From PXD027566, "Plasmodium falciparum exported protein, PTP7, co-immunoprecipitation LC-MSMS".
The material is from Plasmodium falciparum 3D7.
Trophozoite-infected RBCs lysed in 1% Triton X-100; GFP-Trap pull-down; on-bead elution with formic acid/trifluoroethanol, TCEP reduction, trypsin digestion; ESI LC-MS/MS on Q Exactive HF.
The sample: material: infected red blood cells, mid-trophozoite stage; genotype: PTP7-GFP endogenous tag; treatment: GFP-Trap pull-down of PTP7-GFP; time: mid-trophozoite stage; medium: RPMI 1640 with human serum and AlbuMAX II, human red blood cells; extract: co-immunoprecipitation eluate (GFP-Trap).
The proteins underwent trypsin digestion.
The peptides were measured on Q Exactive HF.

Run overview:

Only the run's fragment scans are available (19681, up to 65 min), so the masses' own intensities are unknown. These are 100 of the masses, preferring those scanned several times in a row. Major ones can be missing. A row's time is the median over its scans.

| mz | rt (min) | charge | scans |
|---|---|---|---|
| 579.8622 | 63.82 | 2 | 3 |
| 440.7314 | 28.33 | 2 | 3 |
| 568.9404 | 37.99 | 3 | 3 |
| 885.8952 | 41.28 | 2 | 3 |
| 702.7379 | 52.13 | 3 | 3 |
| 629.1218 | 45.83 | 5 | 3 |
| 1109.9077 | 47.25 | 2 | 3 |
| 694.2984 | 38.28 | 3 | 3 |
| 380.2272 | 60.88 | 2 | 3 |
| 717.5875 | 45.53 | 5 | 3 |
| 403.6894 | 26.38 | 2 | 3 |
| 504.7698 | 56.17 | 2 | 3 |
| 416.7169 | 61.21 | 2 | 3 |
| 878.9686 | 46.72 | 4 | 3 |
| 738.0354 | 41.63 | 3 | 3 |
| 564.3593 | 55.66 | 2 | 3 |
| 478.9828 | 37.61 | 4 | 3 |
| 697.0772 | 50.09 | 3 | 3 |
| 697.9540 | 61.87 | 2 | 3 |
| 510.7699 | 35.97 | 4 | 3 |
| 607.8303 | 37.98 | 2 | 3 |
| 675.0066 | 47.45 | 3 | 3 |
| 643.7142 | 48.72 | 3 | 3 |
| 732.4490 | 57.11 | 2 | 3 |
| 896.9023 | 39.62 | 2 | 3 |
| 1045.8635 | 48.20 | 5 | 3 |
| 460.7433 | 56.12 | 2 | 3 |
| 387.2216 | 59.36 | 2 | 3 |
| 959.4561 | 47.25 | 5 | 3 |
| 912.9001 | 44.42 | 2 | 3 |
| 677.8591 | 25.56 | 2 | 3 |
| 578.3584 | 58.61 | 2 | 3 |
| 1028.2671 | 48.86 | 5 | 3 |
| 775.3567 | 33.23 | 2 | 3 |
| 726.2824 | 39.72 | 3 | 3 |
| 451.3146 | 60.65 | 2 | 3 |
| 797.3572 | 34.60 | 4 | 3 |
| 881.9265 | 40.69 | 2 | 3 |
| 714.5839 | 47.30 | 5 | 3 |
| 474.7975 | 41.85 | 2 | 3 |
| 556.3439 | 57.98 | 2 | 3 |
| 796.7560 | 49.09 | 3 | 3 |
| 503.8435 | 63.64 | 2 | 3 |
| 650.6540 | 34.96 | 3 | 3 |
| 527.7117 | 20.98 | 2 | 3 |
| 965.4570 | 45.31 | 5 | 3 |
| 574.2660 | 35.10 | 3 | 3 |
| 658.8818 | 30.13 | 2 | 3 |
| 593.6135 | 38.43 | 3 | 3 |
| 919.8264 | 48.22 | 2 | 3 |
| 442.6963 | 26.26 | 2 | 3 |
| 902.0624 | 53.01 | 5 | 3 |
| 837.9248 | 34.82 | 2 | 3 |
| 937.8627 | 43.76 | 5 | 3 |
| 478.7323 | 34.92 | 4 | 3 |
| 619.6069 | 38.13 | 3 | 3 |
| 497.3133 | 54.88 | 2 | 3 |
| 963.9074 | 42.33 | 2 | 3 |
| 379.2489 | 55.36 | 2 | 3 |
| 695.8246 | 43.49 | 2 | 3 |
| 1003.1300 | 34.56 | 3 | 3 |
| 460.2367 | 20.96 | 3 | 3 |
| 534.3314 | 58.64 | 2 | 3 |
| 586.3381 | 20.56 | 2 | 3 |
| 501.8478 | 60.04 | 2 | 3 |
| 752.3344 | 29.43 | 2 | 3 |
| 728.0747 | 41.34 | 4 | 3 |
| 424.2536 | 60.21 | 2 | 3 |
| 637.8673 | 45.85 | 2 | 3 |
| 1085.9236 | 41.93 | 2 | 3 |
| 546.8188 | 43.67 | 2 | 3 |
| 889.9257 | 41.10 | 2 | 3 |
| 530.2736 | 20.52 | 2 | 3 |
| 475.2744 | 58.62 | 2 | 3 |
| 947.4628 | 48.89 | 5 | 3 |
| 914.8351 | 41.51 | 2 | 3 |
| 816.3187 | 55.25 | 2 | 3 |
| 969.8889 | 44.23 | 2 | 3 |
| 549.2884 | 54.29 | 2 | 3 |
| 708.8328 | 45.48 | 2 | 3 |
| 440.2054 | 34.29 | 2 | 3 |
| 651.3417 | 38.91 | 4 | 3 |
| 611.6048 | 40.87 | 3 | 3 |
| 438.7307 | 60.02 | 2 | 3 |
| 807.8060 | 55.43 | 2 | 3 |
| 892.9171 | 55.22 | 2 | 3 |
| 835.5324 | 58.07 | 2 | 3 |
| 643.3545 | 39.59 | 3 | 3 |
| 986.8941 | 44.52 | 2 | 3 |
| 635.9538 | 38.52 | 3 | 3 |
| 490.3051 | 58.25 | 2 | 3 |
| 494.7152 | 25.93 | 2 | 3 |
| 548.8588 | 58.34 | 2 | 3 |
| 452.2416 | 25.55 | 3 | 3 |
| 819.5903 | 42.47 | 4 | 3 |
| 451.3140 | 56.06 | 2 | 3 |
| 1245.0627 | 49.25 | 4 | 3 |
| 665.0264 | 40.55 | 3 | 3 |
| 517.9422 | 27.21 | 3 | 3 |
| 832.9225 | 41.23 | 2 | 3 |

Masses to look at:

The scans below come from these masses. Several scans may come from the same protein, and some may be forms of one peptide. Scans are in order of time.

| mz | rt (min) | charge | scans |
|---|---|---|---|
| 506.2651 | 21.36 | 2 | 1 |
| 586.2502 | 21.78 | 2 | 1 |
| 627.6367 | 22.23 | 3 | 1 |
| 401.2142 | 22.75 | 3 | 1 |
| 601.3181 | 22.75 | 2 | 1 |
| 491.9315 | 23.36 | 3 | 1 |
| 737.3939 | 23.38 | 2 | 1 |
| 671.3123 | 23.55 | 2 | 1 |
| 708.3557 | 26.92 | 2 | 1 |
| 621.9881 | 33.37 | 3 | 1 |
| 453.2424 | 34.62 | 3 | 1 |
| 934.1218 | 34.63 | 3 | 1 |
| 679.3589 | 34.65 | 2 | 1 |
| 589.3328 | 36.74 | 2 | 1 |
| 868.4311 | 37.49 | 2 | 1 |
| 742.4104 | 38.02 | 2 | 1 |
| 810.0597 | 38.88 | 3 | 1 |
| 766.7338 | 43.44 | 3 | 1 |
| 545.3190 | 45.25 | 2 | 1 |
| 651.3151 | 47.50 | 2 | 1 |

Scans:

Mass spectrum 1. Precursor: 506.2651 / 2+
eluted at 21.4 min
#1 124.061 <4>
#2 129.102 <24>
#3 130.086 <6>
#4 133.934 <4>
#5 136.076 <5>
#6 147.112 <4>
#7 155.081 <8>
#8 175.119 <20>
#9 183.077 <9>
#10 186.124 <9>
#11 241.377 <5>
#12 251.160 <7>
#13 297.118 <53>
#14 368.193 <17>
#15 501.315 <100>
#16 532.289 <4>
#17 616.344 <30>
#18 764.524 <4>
What it could be:
1. [-17.0265]-QANVDPTKR (99%)
From: 40S ribosomal protein S18, putative (PF3D7_1126200, Q8IIA2)
Assigned peaks: {"501.315": "y4", "297.118": "b3", "616.344": "y5", "175.119": "y1", "183.077": "b2", "155.081": "a2", "251.160": "y4++"}

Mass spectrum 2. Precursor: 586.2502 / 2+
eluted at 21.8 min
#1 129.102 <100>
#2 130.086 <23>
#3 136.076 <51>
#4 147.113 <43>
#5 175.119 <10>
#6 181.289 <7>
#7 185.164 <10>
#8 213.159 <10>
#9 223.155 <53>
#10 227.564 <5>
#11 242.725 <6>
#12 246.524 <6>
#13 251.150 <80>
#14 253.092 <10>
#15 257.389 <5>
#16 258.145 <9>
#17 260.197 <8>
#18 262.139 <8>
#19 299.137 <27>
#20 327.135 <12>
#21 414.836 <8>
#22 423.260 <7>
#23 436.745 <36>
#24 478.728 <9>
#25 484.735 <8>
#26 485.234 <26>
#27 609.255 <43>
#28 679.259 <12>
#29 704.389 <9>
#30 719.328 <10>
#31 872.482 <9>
What it could be: no confident match

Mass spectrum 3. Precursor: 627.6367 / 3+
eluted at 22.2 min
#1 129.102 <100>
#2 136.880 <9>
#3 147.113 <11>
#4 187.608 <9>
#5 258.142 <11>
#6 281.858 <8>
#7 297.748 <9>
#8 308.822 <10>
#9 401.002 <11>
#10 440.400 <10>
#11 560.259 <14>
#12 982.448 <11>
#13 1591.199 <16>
What it could be:
1. KLAMMWHPDKHNDEK selected as M+1 (60%)
From: Protein SIS1 (PF3D7_0213100, O96212), if the peptide is right
Assigned peaks: {"129.102": "y1-H2O", "560.259": "y9++", "258.142": "y2-H2O", "147.113": "y1", "982.448": "y8"}

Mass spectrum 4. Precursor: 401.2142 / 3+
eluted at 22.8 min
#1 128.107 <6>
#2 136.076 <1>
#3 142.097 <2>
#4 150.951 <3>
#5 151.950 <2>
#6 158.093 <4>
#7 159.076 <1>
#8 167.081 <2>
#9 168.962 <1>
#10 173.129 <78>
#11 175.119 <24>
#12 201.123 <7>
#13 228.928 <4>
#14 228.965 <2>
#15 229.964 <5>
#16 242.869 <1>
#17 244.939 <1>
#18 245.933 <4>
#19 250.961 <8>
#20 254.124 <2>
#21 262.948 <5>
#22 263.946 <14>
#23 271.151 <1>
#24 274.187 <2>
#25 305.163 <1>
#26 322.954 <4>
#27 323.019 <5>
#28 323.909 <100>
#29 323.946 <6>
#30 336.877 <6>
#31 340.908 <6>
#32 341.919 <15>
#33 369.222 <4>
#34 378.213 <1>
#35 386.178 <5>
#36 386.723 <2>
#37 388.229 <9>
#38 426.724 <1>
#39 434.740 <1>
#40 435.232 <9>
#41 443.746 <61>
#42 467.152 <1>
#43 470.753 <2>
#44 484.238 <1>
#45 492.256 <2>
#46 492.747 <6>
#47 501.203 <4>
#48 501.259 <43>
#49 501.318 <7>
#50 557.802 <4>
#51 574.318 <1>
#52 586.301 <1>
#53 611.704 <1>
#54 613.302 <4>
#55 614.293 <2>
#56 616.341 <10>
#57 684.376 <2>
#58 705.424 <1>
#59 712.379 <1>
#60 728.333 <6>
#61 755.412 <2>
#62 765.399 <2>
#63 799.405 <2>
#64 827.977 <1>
What it could be:
1. SLDNRDINVR (99%)
From: Protein SIS1 (PF3D7_0213100, O96212)
Assigned peaks: {"173.129": "a2", "443.746": "y7++", "501.259": "y8++", "175.119": "y1", "616.341": "y5", "435.232": "y7-NH3++", "388.229": "y3", "201.123": "b2", "501.318": "y4", "492.747": "y8-NH3++", "386.178": "DNR internal", "557.802": "y9++", "158.093": "y1-NH3", "501.203": "DNRD internal", "386.723": "y6++", "274.187": "y2", "492.256": "y8-H2O++", "755.412": "y6-NH3", "434.740": "y7-H2O++", "271.151": "NR internal", "378.213": "y6-NH3++"}

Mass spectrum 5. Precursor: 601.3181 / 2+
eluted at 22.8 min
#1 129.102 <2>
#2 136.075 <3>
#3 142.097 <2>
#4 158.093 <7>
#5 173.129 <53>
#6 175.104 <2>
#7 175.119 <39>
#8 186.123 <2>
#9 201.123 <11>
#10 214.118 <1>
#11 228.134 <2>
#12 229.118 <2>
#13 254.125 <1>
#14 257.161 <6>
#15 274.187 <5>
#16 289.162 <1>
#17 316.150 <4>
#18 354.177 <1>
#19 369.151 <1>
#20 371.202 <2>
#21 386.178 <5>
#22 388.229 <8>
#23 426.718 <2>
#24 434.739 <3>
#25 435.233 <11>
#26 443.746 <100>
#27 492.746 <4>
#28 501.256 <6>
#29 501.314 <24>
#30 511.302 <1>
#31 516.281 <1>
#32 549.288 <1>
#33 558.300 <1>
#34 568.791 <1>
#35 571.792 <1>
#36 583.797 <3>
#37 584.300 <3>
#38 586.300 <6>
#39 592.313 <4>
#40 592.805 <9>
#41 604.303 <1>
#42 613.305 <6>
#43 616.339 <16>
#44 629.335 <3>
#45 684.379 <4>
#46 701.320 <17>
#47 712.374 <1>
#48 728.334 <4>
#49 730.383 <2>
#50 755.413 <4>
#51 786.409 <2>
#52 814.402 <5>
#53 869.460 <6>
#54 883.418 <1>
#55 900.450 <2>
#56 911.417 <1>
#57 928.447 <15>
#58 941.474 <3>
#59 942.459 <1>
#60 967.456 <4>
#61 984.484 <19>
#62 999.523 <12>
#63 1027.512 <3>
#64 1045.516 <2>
The same neutral mass as scan 4, in a different charge state and at about the same time. Shared peaks include that scan's b2, y1, y2, y3, y4, y5, y7++ and y8++.
What it could be:
1. SLDNRDINVR (99%)
From: Protein SIS1 (PF3D7_0213100, O96212)
Assigned peaks: {"443.746": "y7++", "173.129": "a2", "175.119": "y1", "501.314": "y4", "984.484": "y8-NH3", "701.320": "b6", "616.339": "y5", "928.447": "b8", "999.523": "a9", "201.123": "b2", "435.233": "y7-NH3++", "592.805": "precursor-NH3++", "388.229": "y3", "158.093": "y1-NH3", "257.161": "y2-NH3", "501.256": "y8++", "869.460": "y7-NH3", "586.300": "b5", "274.187": "y2", "814.402": "b7", "386.178": "DNR internal", "492.746": "y8-NH3++", "316.150": "b3", "592.313": "precursor-H2O++", "755.413": "y6-NH3", "1027.512": "b9", "434.739": "y7-H2O++", "371.202": "y3-NH3", "229.118": "LD internal", "900.450": "a8", "786.409": "a7", "186.123": "NV-CO internal", "228.134": "IN internal", "911.417": "b8-NH3", "558.300": "a5", "214.118": "NV internal", "549.288": "y9-NH3++"}

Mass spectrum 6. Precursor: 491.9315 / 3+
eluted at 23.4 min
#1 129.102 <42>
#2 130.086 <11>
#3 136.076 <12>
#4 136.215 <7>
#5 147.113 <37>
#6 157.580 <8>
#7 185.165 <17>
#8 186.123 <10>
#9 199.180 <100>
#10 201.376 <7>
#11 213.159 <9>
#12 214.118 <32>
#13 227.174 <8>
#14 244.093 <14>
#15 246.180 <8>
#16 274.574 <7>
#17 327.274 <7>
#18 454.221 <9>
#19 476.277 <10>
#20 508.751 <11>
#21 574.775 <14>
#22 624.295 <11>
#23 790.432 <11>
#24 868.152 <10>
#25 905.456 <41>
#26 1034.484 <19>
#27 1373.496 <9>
What it could be:
1. IIVNEN[+0.9840]GKEETVK (98%)
From: Ribonucleoside-diphosphate reductase small chain, putative (PF3D7_1015800, Q8IJN8)
Assigned peaks: {"199.180": "a2", "129.102": "y1-H2O", "905.456": "y8", "147.113": "y1", "214.118": "VN internal", "1034.484": "y9", "185.165": "IV-CO internal", "244.093": "NE internal", "574.775": "y10++", "508.751": "y9-H2O++", "790.432": "y7", "130.086": "y1-NH3", "476.277": "y4", "186.123": "GK internal", "213.159": "IV internal", "227.174": "b2", "246.180": "y2"}

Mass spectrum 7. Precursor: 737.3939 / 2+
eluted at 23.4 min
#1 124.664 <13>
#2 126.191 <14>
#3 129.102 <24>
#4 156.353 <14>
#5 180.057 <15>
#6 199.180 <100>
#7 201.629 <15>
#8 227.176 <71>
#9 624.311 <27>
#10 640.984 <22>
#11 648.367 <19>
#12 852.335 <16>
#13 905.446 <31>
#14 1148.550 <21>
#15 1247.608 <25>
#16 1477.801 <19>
What it could be:
1. IIVNEN[+0.9840]GKEETVK (65%)
From: Ribonucleoside-diphosphate reductase small chain, putative (PF3D7_1015800, Q8IJN8), if the peptide is right
Assigned peaks: {"199.180": "a2", "227.176": "b2", "905.446": "y8", "624.311": "y11++", "1247.608": "y11", "129.102": "y1-H2O", "1148.550": "y10"}

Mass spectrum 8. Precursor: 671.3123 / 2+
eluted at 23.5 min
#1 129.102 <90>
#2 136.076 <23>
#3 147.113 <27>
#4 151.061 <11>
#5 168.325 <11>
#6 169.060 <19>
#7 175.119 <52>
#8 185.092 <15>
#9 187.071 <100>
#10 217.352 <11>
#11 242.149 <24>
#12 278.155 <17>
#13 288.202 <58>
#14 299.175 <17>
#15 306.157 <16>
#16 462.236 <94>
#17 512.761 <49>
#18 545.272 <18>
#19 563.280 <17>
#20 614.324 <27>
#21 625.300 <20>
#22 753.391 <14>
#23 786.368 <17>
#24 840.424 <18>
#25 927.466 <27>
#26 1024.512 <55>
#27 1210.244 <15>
What it could be:
1. EGMPSSKYPSMK (99%)
From: Protein SIS1 (PF3D7_0213100, O96212)
Assigned peaks: {"187.071": "b2", "462.236": "y4", "129.102": "y1-H2O", "1024.512": "y9", "512.761": "y9++", "147.113": "y1", "927.466": "y8", "136.076": "imm Y", "625.300": "y5", "169.060": "b2-H2O", "840.424": "y7", "278.155": "y2", "563.280": "PSSKY internal", "185.092": "PS internal", "753.391": "y6"}

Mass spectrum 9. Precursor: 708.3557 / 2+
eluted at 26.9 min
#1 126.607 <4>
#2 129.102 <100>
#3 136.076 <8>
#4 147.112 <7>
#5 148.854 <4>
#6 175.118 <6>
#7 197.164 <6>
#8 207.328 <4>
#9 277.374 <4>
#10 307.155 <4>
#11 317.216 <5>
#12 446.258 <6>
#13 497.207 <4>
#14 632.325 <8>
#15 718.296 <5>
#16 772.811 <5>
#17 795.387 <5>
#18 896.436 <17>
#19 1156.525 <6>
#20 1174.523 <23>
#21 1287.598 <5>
What it could be:
1. KIYDTYGEEGLK (99%)
From: Protein SIS1 (PF3D7_0213100, O96212)
Assigned peaks: {"129.102": "y1-H2O", "1174.523": "y10", "896.436": "y8", "632.325": "y6", "136.076": "imm Y", "147.112": "y1", "446.258": "y4", "1156.525": "b10", "317.216": "y3", "1287.598": "y11", "795.387": "y7"}

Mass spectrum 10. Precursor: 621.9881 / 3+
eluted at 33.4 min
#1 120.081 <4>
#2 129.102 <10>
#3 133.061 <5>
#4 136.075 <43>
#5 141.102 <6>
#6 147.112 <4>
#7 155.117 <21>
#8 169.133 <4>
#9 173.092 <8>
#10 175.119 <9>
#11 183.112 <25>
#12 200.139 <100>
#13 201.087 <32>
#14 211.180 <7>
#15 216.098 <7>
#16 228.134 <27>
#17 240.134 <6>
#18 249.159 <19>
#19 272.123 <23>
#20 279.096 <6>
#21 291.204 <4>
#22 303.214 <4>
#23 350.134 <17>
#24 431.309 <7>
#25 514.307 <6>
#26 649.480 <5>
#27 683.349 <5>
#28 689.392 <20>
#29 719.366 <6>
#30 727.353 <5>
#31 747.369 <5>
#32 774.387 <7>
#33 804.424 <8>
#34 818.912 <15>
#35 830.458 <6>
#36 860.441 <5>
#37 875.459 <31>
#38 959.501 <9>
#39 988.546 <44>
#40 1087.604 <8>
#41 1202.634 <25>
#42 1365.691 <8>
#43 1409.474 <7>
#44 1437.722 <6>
What it could be:
1. NIAEAYDVLADEEKRK (99%)
From: Protein SIS1 (PF3D7_0213100, O96212)
Assigned peaks: {"200.139": "a2", "988.546": "y8", "136.075": "imm Y", "201.087": "AE internal", "875.459": "y7", "228.134": "b2", "1202.634": "y10", "272.123": "AEA internal", "689.392": "y5", "350.134": "AYD internal", "818.912": "y14++", "129.102": "y1-H2O", "804.424": "y6", "1087.604": "y9", "1365.691": "y11", "173.092": "AE-CO internal", "774.387": "y13-H2O++", "431.309": "y3", "279.096": "YD internal", "683.349": "y11++", "147.112": "y1", "303.214": "y2"}

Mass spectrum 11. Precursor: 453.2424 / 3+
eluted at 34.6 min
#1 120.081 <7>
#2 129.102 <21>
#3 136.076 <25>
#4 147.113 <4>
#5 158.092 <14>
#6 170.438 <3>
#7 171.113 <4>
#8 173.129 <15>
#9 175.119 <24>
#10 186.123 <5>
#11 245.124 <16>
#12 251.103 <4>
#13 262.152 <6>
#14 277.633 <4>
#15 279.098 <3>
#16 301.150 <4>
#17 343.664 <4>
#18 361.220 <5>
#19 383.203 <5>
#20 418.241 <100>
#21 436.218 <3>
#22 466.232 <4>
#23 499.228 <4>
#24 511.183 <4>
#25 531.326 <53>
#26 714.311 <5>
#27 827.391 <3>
What it could be:
1. GKDYYSILGVSR (99%)
From: Protein SIS1 (PF3D7_0213100, O96212)
Assigned peaks: {"418.241": "y4", "531.326": "y5", "136.076": "imm Y", "175.119": "y1", "245.124": "y2-NH3", "158.092": "y1-NH3", "262.152": "y2", "361.220": "y3", "186.123": "b2", "714.311": "b6", "301.150": "b3", "171.113": "LG internal", "251.103": "YS internal", "279.098": "DY internal", "827.391": "b7"}

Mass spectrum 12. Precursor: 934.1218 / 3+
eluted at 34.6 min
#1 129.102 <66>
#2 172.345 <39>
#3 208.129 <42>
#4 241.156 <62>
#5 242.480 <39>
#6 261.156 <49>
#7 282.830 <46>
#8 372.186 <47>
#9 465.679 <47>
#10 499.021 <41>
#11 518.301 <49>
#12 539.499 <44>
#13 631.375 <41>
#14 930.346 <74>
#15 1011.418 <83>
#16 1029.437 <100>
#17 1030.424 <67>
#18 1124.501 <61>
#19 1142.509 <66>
What it could be:
1. EQYHDQEVLLEAQNNDEILKENK selected as M+1 (90%)
From: Ribonucleoside-diphosphate reductase small chain, putative (PF3D7_1015800, Q8IJN8)
Assigned peaks: {"1029.437": "b8", "1011.418": "b8-H2O", "930.346": "b7", "129.102": "y1-H2O", "1142.509": "b9", "1124.501": "b9-H2O", "518.301": "y4", "261.156": "y2", "465.679": "b7++", "372.186": "y3-H2O", "631.375": "y5"}

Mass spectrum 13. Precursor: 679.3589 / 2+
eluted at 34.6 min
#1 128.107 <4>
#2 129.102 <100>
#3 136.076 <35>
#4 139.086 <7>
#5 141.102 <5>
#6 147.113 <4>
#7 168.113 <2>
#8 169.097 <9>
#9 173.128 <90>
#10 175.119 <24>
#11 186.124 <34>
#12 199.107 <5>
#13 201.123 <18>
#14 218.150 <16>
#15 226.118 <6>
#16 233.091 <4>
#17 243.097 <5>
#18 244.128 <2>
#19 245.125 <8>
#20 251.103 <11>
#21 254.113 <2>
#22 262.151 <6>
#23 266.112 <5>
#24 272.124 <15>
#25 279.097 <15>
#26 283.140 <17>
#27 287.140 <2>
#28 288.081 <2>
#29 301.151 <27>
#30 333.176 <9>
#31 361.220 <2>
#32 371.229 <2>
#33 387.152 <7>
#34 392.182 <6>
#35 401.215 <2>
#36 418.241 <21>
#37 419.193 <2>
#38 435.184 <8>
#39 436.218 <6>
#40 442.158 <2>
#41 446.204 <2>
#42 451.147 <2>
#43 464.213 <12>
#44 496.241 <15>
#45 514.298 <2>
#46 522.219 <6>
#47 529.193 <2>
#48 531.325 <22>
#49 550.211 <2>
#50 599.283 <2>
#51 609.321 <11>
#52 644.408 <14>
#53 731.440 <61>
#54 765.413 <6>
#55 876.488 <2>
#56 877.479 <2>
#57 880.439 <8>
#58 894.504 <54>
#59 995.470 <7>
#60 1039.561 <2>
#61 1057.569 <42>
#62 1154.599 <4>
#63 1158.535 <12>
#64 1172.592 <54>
Same neutral mass as scan 11, in a different charge state and at about the same time. Shared peaks include that scan's b2, b3, y1, y2, y3, y4 and y5.
What it could be:
1. GKDYYSILGVSR (99%)
From: Protein SIS1 (PF3D7_0213100, O96212)
Assigned peaks: {"173.128": "SI-CO internal", "731.440": "y7", "894.504": "y8", "1172.592": "y10", "1057.569": "y9", "136.076": "imm Y", "186.124": "b2", "301.151": "b3", "175.119": "y1", "531.325": "y5", "418.241": "y4", "201.123": "SI internal", "283.140": "b3-H2O", "279.097": "DY internal", "644.408": "y6", "464.213": "b4", "251.103": "YS internal", "169.097": "b2-NH3", "245.125": "y2-NH3", "262.151": "y2", "436.218": "a4", "233.091": "YS-H2O internal", "876.488": "y8-H2O", "1039.561": "y9-H2O", "442.158": "DYY internal", "371.229": "SILG internal", "446.204": "b4-H2O", "244.128": "KD internal", "514.298": "y5-NH3", "168.113": "b2-H2O", "529.193": "DYYS internal", "877.479": "y8-NH3", "361.220": "y3", "401.215": "y4-NH3"}

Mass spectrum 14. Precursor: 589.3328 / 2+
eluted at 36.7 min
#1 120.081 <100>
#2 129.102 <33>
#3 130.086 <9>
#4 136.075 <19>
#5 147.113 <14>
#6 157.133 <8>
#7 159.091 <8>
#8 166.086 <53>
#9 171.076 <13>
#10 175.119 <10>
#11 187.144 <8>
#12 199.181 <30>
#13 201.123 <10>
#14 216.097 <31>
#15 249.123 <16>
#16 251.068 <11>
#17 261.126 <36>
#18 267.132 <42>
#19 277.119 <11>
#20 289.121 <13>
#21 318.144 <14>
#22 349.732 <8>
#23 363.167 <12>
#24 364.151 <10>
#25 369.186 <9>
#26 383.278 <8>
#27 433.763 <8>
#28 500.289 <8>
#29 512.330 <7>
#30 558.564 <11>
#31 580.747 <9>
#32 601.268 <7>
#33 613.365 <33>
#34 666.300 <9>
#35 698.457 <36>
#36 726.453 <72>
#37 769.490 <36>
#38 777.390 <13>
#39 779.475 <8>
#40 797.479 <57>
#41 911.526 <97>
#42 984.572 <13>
What it could be:
1. IIRETLANTF (99%)
From: Protein SIS1 (PF3D7_0213100, O96212)
Assigned peaks: {"120.081": "imm F", "911.526": "b8", "726.453": "b6", "797.479": "b7", "166.086": "y1", "267.132": "y2", "698.457": "a6", "769.490": "a7", "613.365": "b5", "216.097": "NT internal", "199.181": "a2", "249.123": "y2-H2O", "777.390": "y7-H2O", "363.167": "y3-H2O", "364.151": "y3-NH3", "779.475": "b7-H2O", "383.278": "b3"}

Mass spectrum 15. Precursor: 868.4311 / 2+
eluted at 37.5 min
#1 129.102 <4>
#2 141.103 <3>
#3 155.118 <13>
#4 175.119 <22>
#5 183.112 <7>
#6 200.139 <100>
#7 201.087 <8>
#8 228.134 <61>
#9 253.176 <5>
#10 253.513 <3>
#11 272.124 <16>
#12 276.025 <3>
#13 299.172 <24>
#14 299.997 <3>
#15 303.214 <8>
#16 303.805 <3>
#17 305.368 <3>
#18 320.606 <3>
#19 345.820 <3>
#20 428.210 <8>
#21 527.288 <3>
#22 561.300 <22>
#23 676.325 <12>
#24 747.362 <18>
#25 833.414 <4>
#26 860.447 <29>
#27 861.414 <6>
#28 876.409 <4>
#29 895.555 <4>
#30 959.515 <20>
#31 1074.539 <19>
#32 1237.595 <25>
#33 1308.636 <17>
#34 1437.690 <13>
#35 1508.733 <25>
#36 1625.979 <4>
Against scan 10, this peptide measures about 128.09 Da lighter. The peaks in common include scan 10's b2. Moved by the same mass: that scan's y2 to 175.119 (y1 here), y3 to 303.214 (y2 here), y5 to 561.300 (y4 here), y6 to 676.325 (y5 here), y7 to 747.362 (y6 here).
What it could be:
1. NIAEAYDVLADEEKR (99%)
From: Protein SIS1 (PF3D7_0213100, O96212)
Assigned peaks: {"200.139": "a2", "228.134": "b2", "860.447": "y7", "1237.595": "y10", "1508.733": "y13", "299.172": "b3", "561.300": "y4", "175.119": "y1", "959.515": "y8", "1074.539": "y9", "747.362": "y6", "1308.636": "y11", "272.124": "AEA internal", "1437.690": "y12", "676.325": "y5", "201.087": "AE internal", "303.214": "y2", "428.210": "b4", "876.409": "b8"}

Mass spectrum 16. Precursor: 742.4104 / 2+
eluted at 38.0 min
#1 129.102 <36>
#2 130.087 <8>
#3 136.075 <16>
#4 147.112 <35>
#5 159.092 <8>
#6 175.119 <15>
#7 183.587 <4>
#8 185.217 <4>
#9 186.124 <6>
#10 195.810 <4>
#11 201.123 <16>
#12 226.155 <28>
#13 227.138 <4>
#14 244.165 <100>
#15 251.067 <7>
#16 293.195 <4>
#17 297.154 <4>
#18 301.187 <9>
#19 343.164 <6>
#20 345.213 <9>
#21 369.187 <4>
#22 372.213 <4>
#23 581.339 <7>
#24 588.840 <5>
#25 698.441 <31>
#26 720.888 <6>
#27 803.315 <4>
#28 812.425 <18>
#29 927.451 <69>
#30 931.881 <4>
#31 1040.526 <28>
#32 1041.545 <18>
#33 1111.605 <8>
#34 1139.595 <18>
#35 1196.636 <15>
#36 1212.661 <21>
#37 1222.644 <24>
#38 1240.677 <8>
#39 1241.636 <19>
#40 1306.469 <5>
What it could be:
1. DINVRVDDIVTPK (99%)
From: Protein SIS1 (PF3D7_0213100, O96212)
Assigned peaks: {"244.165": "y2", "927.451": "b8", "129.102": "y1-H2O", "147.112": "y1", "1040.526": "b9", "226.155": "y2-H2O", "1222.644": "b11-H2O", "1139.595": "b10", "812.425": "b7", "201.123": "a2", "345.213": "y3", "130.087": "y1-NH3", "1111.605": "a10", "343.164": "b3", "227.138": "y2-NH3"}

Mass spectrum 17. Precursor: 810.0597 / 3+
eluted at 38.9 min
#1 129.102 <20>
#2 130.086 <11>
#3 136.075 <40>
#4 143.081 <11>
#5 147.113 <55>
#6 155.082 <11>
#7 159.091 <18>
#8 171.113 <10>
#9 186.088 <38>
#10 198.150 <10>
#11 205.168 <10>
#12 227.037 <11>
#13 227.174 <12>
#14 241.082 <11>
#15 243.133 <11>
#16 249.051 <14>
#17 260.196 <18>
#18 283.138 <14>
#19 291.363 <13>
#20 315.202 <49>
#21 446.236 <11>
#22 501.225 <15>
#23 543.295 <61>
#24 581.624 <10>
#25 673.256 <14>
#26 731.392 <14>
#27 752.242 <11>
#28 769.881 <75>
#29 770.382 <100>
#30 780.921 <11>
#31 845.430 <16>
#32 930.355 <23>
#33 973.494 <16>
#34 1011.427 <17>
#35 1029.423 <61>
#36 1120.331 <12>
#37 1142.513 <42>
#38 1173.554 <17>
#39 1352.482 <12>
What it could be:
1. EQYHDQEVLLEAQNNDEILK (99%)
From: Ribonucleoside-diphosphate reductase small chain, putative (PF3D7_1015800, Q8IJN8)
Assigned peaks: {"1029.423": "b8", "147.113": "y1", "1142.513": "b9", "136.075": "imm Y", "930.355": "b7", "129.102": "y1-H2O", "260.196": "y2", "845.430": "y7", "973.494": "y8", "673.256": "b5", "731.392": "y6", "130.086": "y1-NH3", "241.082": "b2-NH3"}

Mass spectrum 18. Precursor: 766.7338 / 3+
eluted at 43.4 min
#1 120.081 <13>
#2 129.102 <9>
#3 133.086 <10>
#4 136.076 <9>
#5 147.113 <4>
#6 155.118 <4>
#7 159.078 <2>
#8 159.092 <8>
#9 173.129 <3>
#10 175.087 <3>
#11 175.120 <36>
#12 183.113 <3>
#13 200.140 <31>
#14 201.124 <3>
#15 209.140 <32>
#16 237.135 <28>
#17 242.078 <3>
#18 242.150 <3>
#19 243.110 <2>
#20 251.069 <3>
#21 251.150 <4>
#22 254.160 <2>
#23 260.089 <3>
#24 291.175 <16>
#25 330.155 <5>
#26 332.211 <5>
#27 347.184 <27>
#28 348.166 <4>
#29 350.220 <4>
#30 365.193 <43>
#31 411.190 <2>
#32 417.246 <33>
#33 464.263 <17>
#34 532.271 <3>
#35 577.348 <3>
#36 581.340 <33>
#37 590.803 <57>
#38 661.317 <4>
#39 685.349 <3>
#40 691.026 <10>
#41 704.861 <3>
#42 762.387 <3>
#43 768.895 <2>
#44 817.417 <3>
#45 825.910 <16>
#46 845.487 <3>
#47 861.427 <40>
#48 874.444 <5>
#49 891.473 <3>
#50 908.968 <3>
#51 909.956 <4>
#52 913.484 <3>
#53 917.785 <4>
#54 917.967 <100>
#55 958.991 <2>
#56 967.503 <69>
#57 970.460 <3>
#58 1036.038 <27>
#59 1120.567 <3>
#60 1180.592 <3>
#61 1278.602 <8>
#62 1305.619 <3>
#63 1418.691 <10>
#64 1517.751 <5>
What it could be:
1. NIHVIANQLDSYLREDLER (99%)
From: 40S ribosomal protein S18, putative (PF3D7_1126200, Q8IIA2)
Assigned peaks: {"917.967": "y15++", "967.503": "y16++", "590.803": "y9++", "365.193": "b3", "861.427": "y14++", "175.120": "y1", "417.246": "y3", "209.140": "HV-CO internal", "200.140": "a2", "237.135": "HV internal", "347.184": "b3-H2O", "1036.038": "y17++", "464.263": "b4", "825.910": "y13++", "691.026": "y17+++", "136.076": "imm Y", "1278.602": "y10-NH3", "350.220": "IHV internal", "251.150": "IH internal", "348.166": "b3-NH3", "661.317": "y5", "242.150": "QL internal", "532.271": "y4", "1180.592": "y9", "817.417": "y6", "913.484": "y7-NH3", "704.861": "y11++", "577.348": "b5", "908.968": "y15-H2O++", "958.991": "y16-NH3++", "768.895": "y12++", "243.110": "NQ internal"}

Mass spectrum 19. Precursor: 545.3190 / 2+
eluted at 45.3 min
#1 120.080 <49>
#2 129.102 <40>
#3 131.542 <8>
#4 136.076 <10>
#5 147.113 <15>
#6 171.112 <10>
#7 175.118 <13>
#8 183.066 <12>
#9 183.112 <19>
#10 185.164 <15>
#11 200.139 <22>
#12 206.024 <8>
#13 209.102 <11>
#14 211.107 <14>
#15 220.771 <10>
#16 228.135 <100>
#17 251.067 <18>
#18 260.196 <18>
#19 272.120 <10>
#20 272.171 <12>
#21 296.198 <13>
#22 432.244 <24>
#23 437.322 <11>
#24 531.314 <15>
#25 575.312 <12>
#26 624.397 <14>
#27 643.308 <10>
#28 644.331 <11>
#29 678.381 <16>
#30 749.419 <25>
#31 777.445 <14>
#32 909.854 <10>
What it could be:
1. LNIAFVGDLK (99%)
From: aspartate carbamoyltransferase (PF3D7_1344800, A0A5K1K910)
Assigned peaks: {"228.135": "b2", "120.080": "imm F", "129.102": "y1-H2O", "749.419": "y7", "432.244": "y4", "200.139": "a2", "260.196": "y2", "678.381": "y6", "531.314": "y5", "147.113": "y1", "211.107": "b2-NH3"}

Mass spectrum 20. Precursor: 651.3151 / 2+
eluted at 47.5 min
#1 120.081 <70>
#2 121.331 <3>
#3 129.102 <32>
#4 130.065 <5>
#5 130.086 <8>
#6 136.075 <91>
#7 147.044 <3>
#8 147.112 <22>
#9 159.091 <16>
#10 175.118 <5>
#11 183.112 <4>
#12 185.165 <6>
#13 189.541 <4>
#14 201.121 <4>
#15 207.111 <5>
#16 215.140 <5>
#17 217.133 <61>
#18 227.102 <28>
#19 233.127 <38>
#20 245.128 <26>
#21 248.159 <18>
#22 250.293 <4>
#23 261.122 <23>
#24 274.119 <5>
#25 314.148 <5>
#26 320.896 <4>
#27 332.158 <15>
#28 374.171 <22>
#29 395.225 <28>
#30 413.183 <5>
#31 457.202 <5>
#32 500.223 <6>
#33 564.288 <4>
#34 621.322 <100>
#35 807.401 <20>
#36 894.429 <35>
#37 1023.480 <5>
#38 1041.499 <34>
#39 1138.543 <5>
What it could be:
1. YPFSWPEFTK (99%)
From: Ribonucleoside-diphosphate reductase small chain, putative (PF3D7_1015800, Q8IJN8)
Assigned peaks: {"621.322": "y5", "136.075": "imm Y", "120.081": "imm F", "217.133": "PF-CO internal", "233.127": "a2", "894.429": "y7", "1041.499": "y8", "129.102": "y1-H2O", "395.225": "y3", "227.102": "PE internal", "245.128": "PF internal", "261.122": "b2", "374.171": "PEF internal", "147.112": "y1", "807.401": "y6", "248.159": "y2", "159.091": "imm W", "332.158": "PFS internal", "130.086": "y1-NH3", "274.119": "SW internal", "314.148": "PFS-H2O internal", "413.183": "WPE internal", "1138.543": "y9", "1023.480": "y8-H2O"}

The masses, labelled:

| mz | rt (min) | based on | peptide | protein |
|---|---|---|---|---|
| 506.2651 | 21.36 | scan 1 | [-17.0265]-QANVDPTKR | 40S ribosomal protein S18, putative (Q8IIA2) |
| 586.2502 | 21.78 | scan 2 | unlabelled | - |
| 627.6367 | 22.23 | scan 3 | KLAMMWHPDKHNDEK selected as M+1 (uncertain) | Protein SIS1 (O96212), if the peptide is right |
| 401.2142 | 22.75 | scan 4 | SLDNRDINVR | Protein SIS1 (O96212) |
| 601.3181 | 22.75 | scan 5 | SLDNRDINVR | Protein SIS1 (O96212) |
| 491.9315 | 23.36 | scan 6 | IIVNEN[+0.9840]GKEETVK | Ribonucleoside-diphosphate reductase small chain, putative (Q8IJN8) |
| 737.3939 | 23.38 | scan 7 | IIVNEN[+0.9840]GKEETVK (uncertain) | Ribonucleoside-diphosphate reductase small chain, putative (Q8IJN8), if the peptide is right |
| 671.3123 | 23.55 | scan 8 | EGMPSSKYPSMK | Protein SIS1 (O96212) |
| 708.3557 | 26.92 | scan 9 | KIYDTYGEEGLK | Protein SIS1 (O96212) |
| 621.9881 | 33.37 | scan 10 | NIAEAYDVLADEEKRK | Protein SIS1 (O96212) |
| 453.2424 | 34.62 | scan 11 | GKDYYSILGVSR | Protein SIS1 (O96212) |
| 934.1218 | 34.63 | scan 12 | EQYHDQEVLLEAQNNDEILKENK selected as M+1 | Ribonucleoside-diphosphate reductase small chain, putative (Q8IJN8) |
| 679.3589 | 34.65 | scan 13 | GKDYYSILGVSR | Protein SIS1 (O96212) |
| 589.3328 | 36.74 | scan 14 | IIRETLANTF | Protein SIS1 (O96212) |
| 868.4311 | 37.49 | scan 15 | NIAEAYDVLADEEKR | Protein SIS1 (O96212) |
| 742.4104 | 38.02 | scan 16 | DINVRVDDIVTPK | Protein SIS1 (O96212) |
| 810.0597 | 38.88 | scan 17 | EQYHDQEVLLEAQNNDEILK | Ribonucleoside-diphosphate reductase small chain, putative (Q8IJN8) |
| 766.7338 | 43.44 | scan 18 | NIHVIANQLDSYLREDLER | 40S ribosomal protein S18, putative (Q8IIA2) |
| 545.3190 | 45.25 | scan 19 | LNIAFVGDLK | aspartate carbamoyltransferase (A0A5K1K910) |
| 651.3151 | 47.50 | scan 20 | YPFSWPEFTK | Ribonucleoside-diphosphate reductase small chain, putative (Q8IJN8) |

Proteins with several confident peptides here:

- Scans 1 and 18: 2 peptides of 40S ribosomal protein S18, putative (PF3D7_1126200, Q8IIA2). These scans cover residues 49-57 and 97-115 of its 156 residues.
- Scans 4, 5, 8, 9, 10, 11, 13, 14, 15 and 16: 8 peptides of Protein SIS1 (PF3D7_0213100, O96212). These scans cover residues 2-13, 51-77, 261-278, 286-297 and 319-328 of its 328 residues. Scan 3 may belong here too.
- Scans 6, 12, 17 and 20: 4 peptides of Ribonucleoside-diphosphate reductase small chain, putative (PF3D7_1015800, Q8IJN8). These scans cover residues 4-26 and 296-318 of its 335 residues. Scan 7 may belong here too.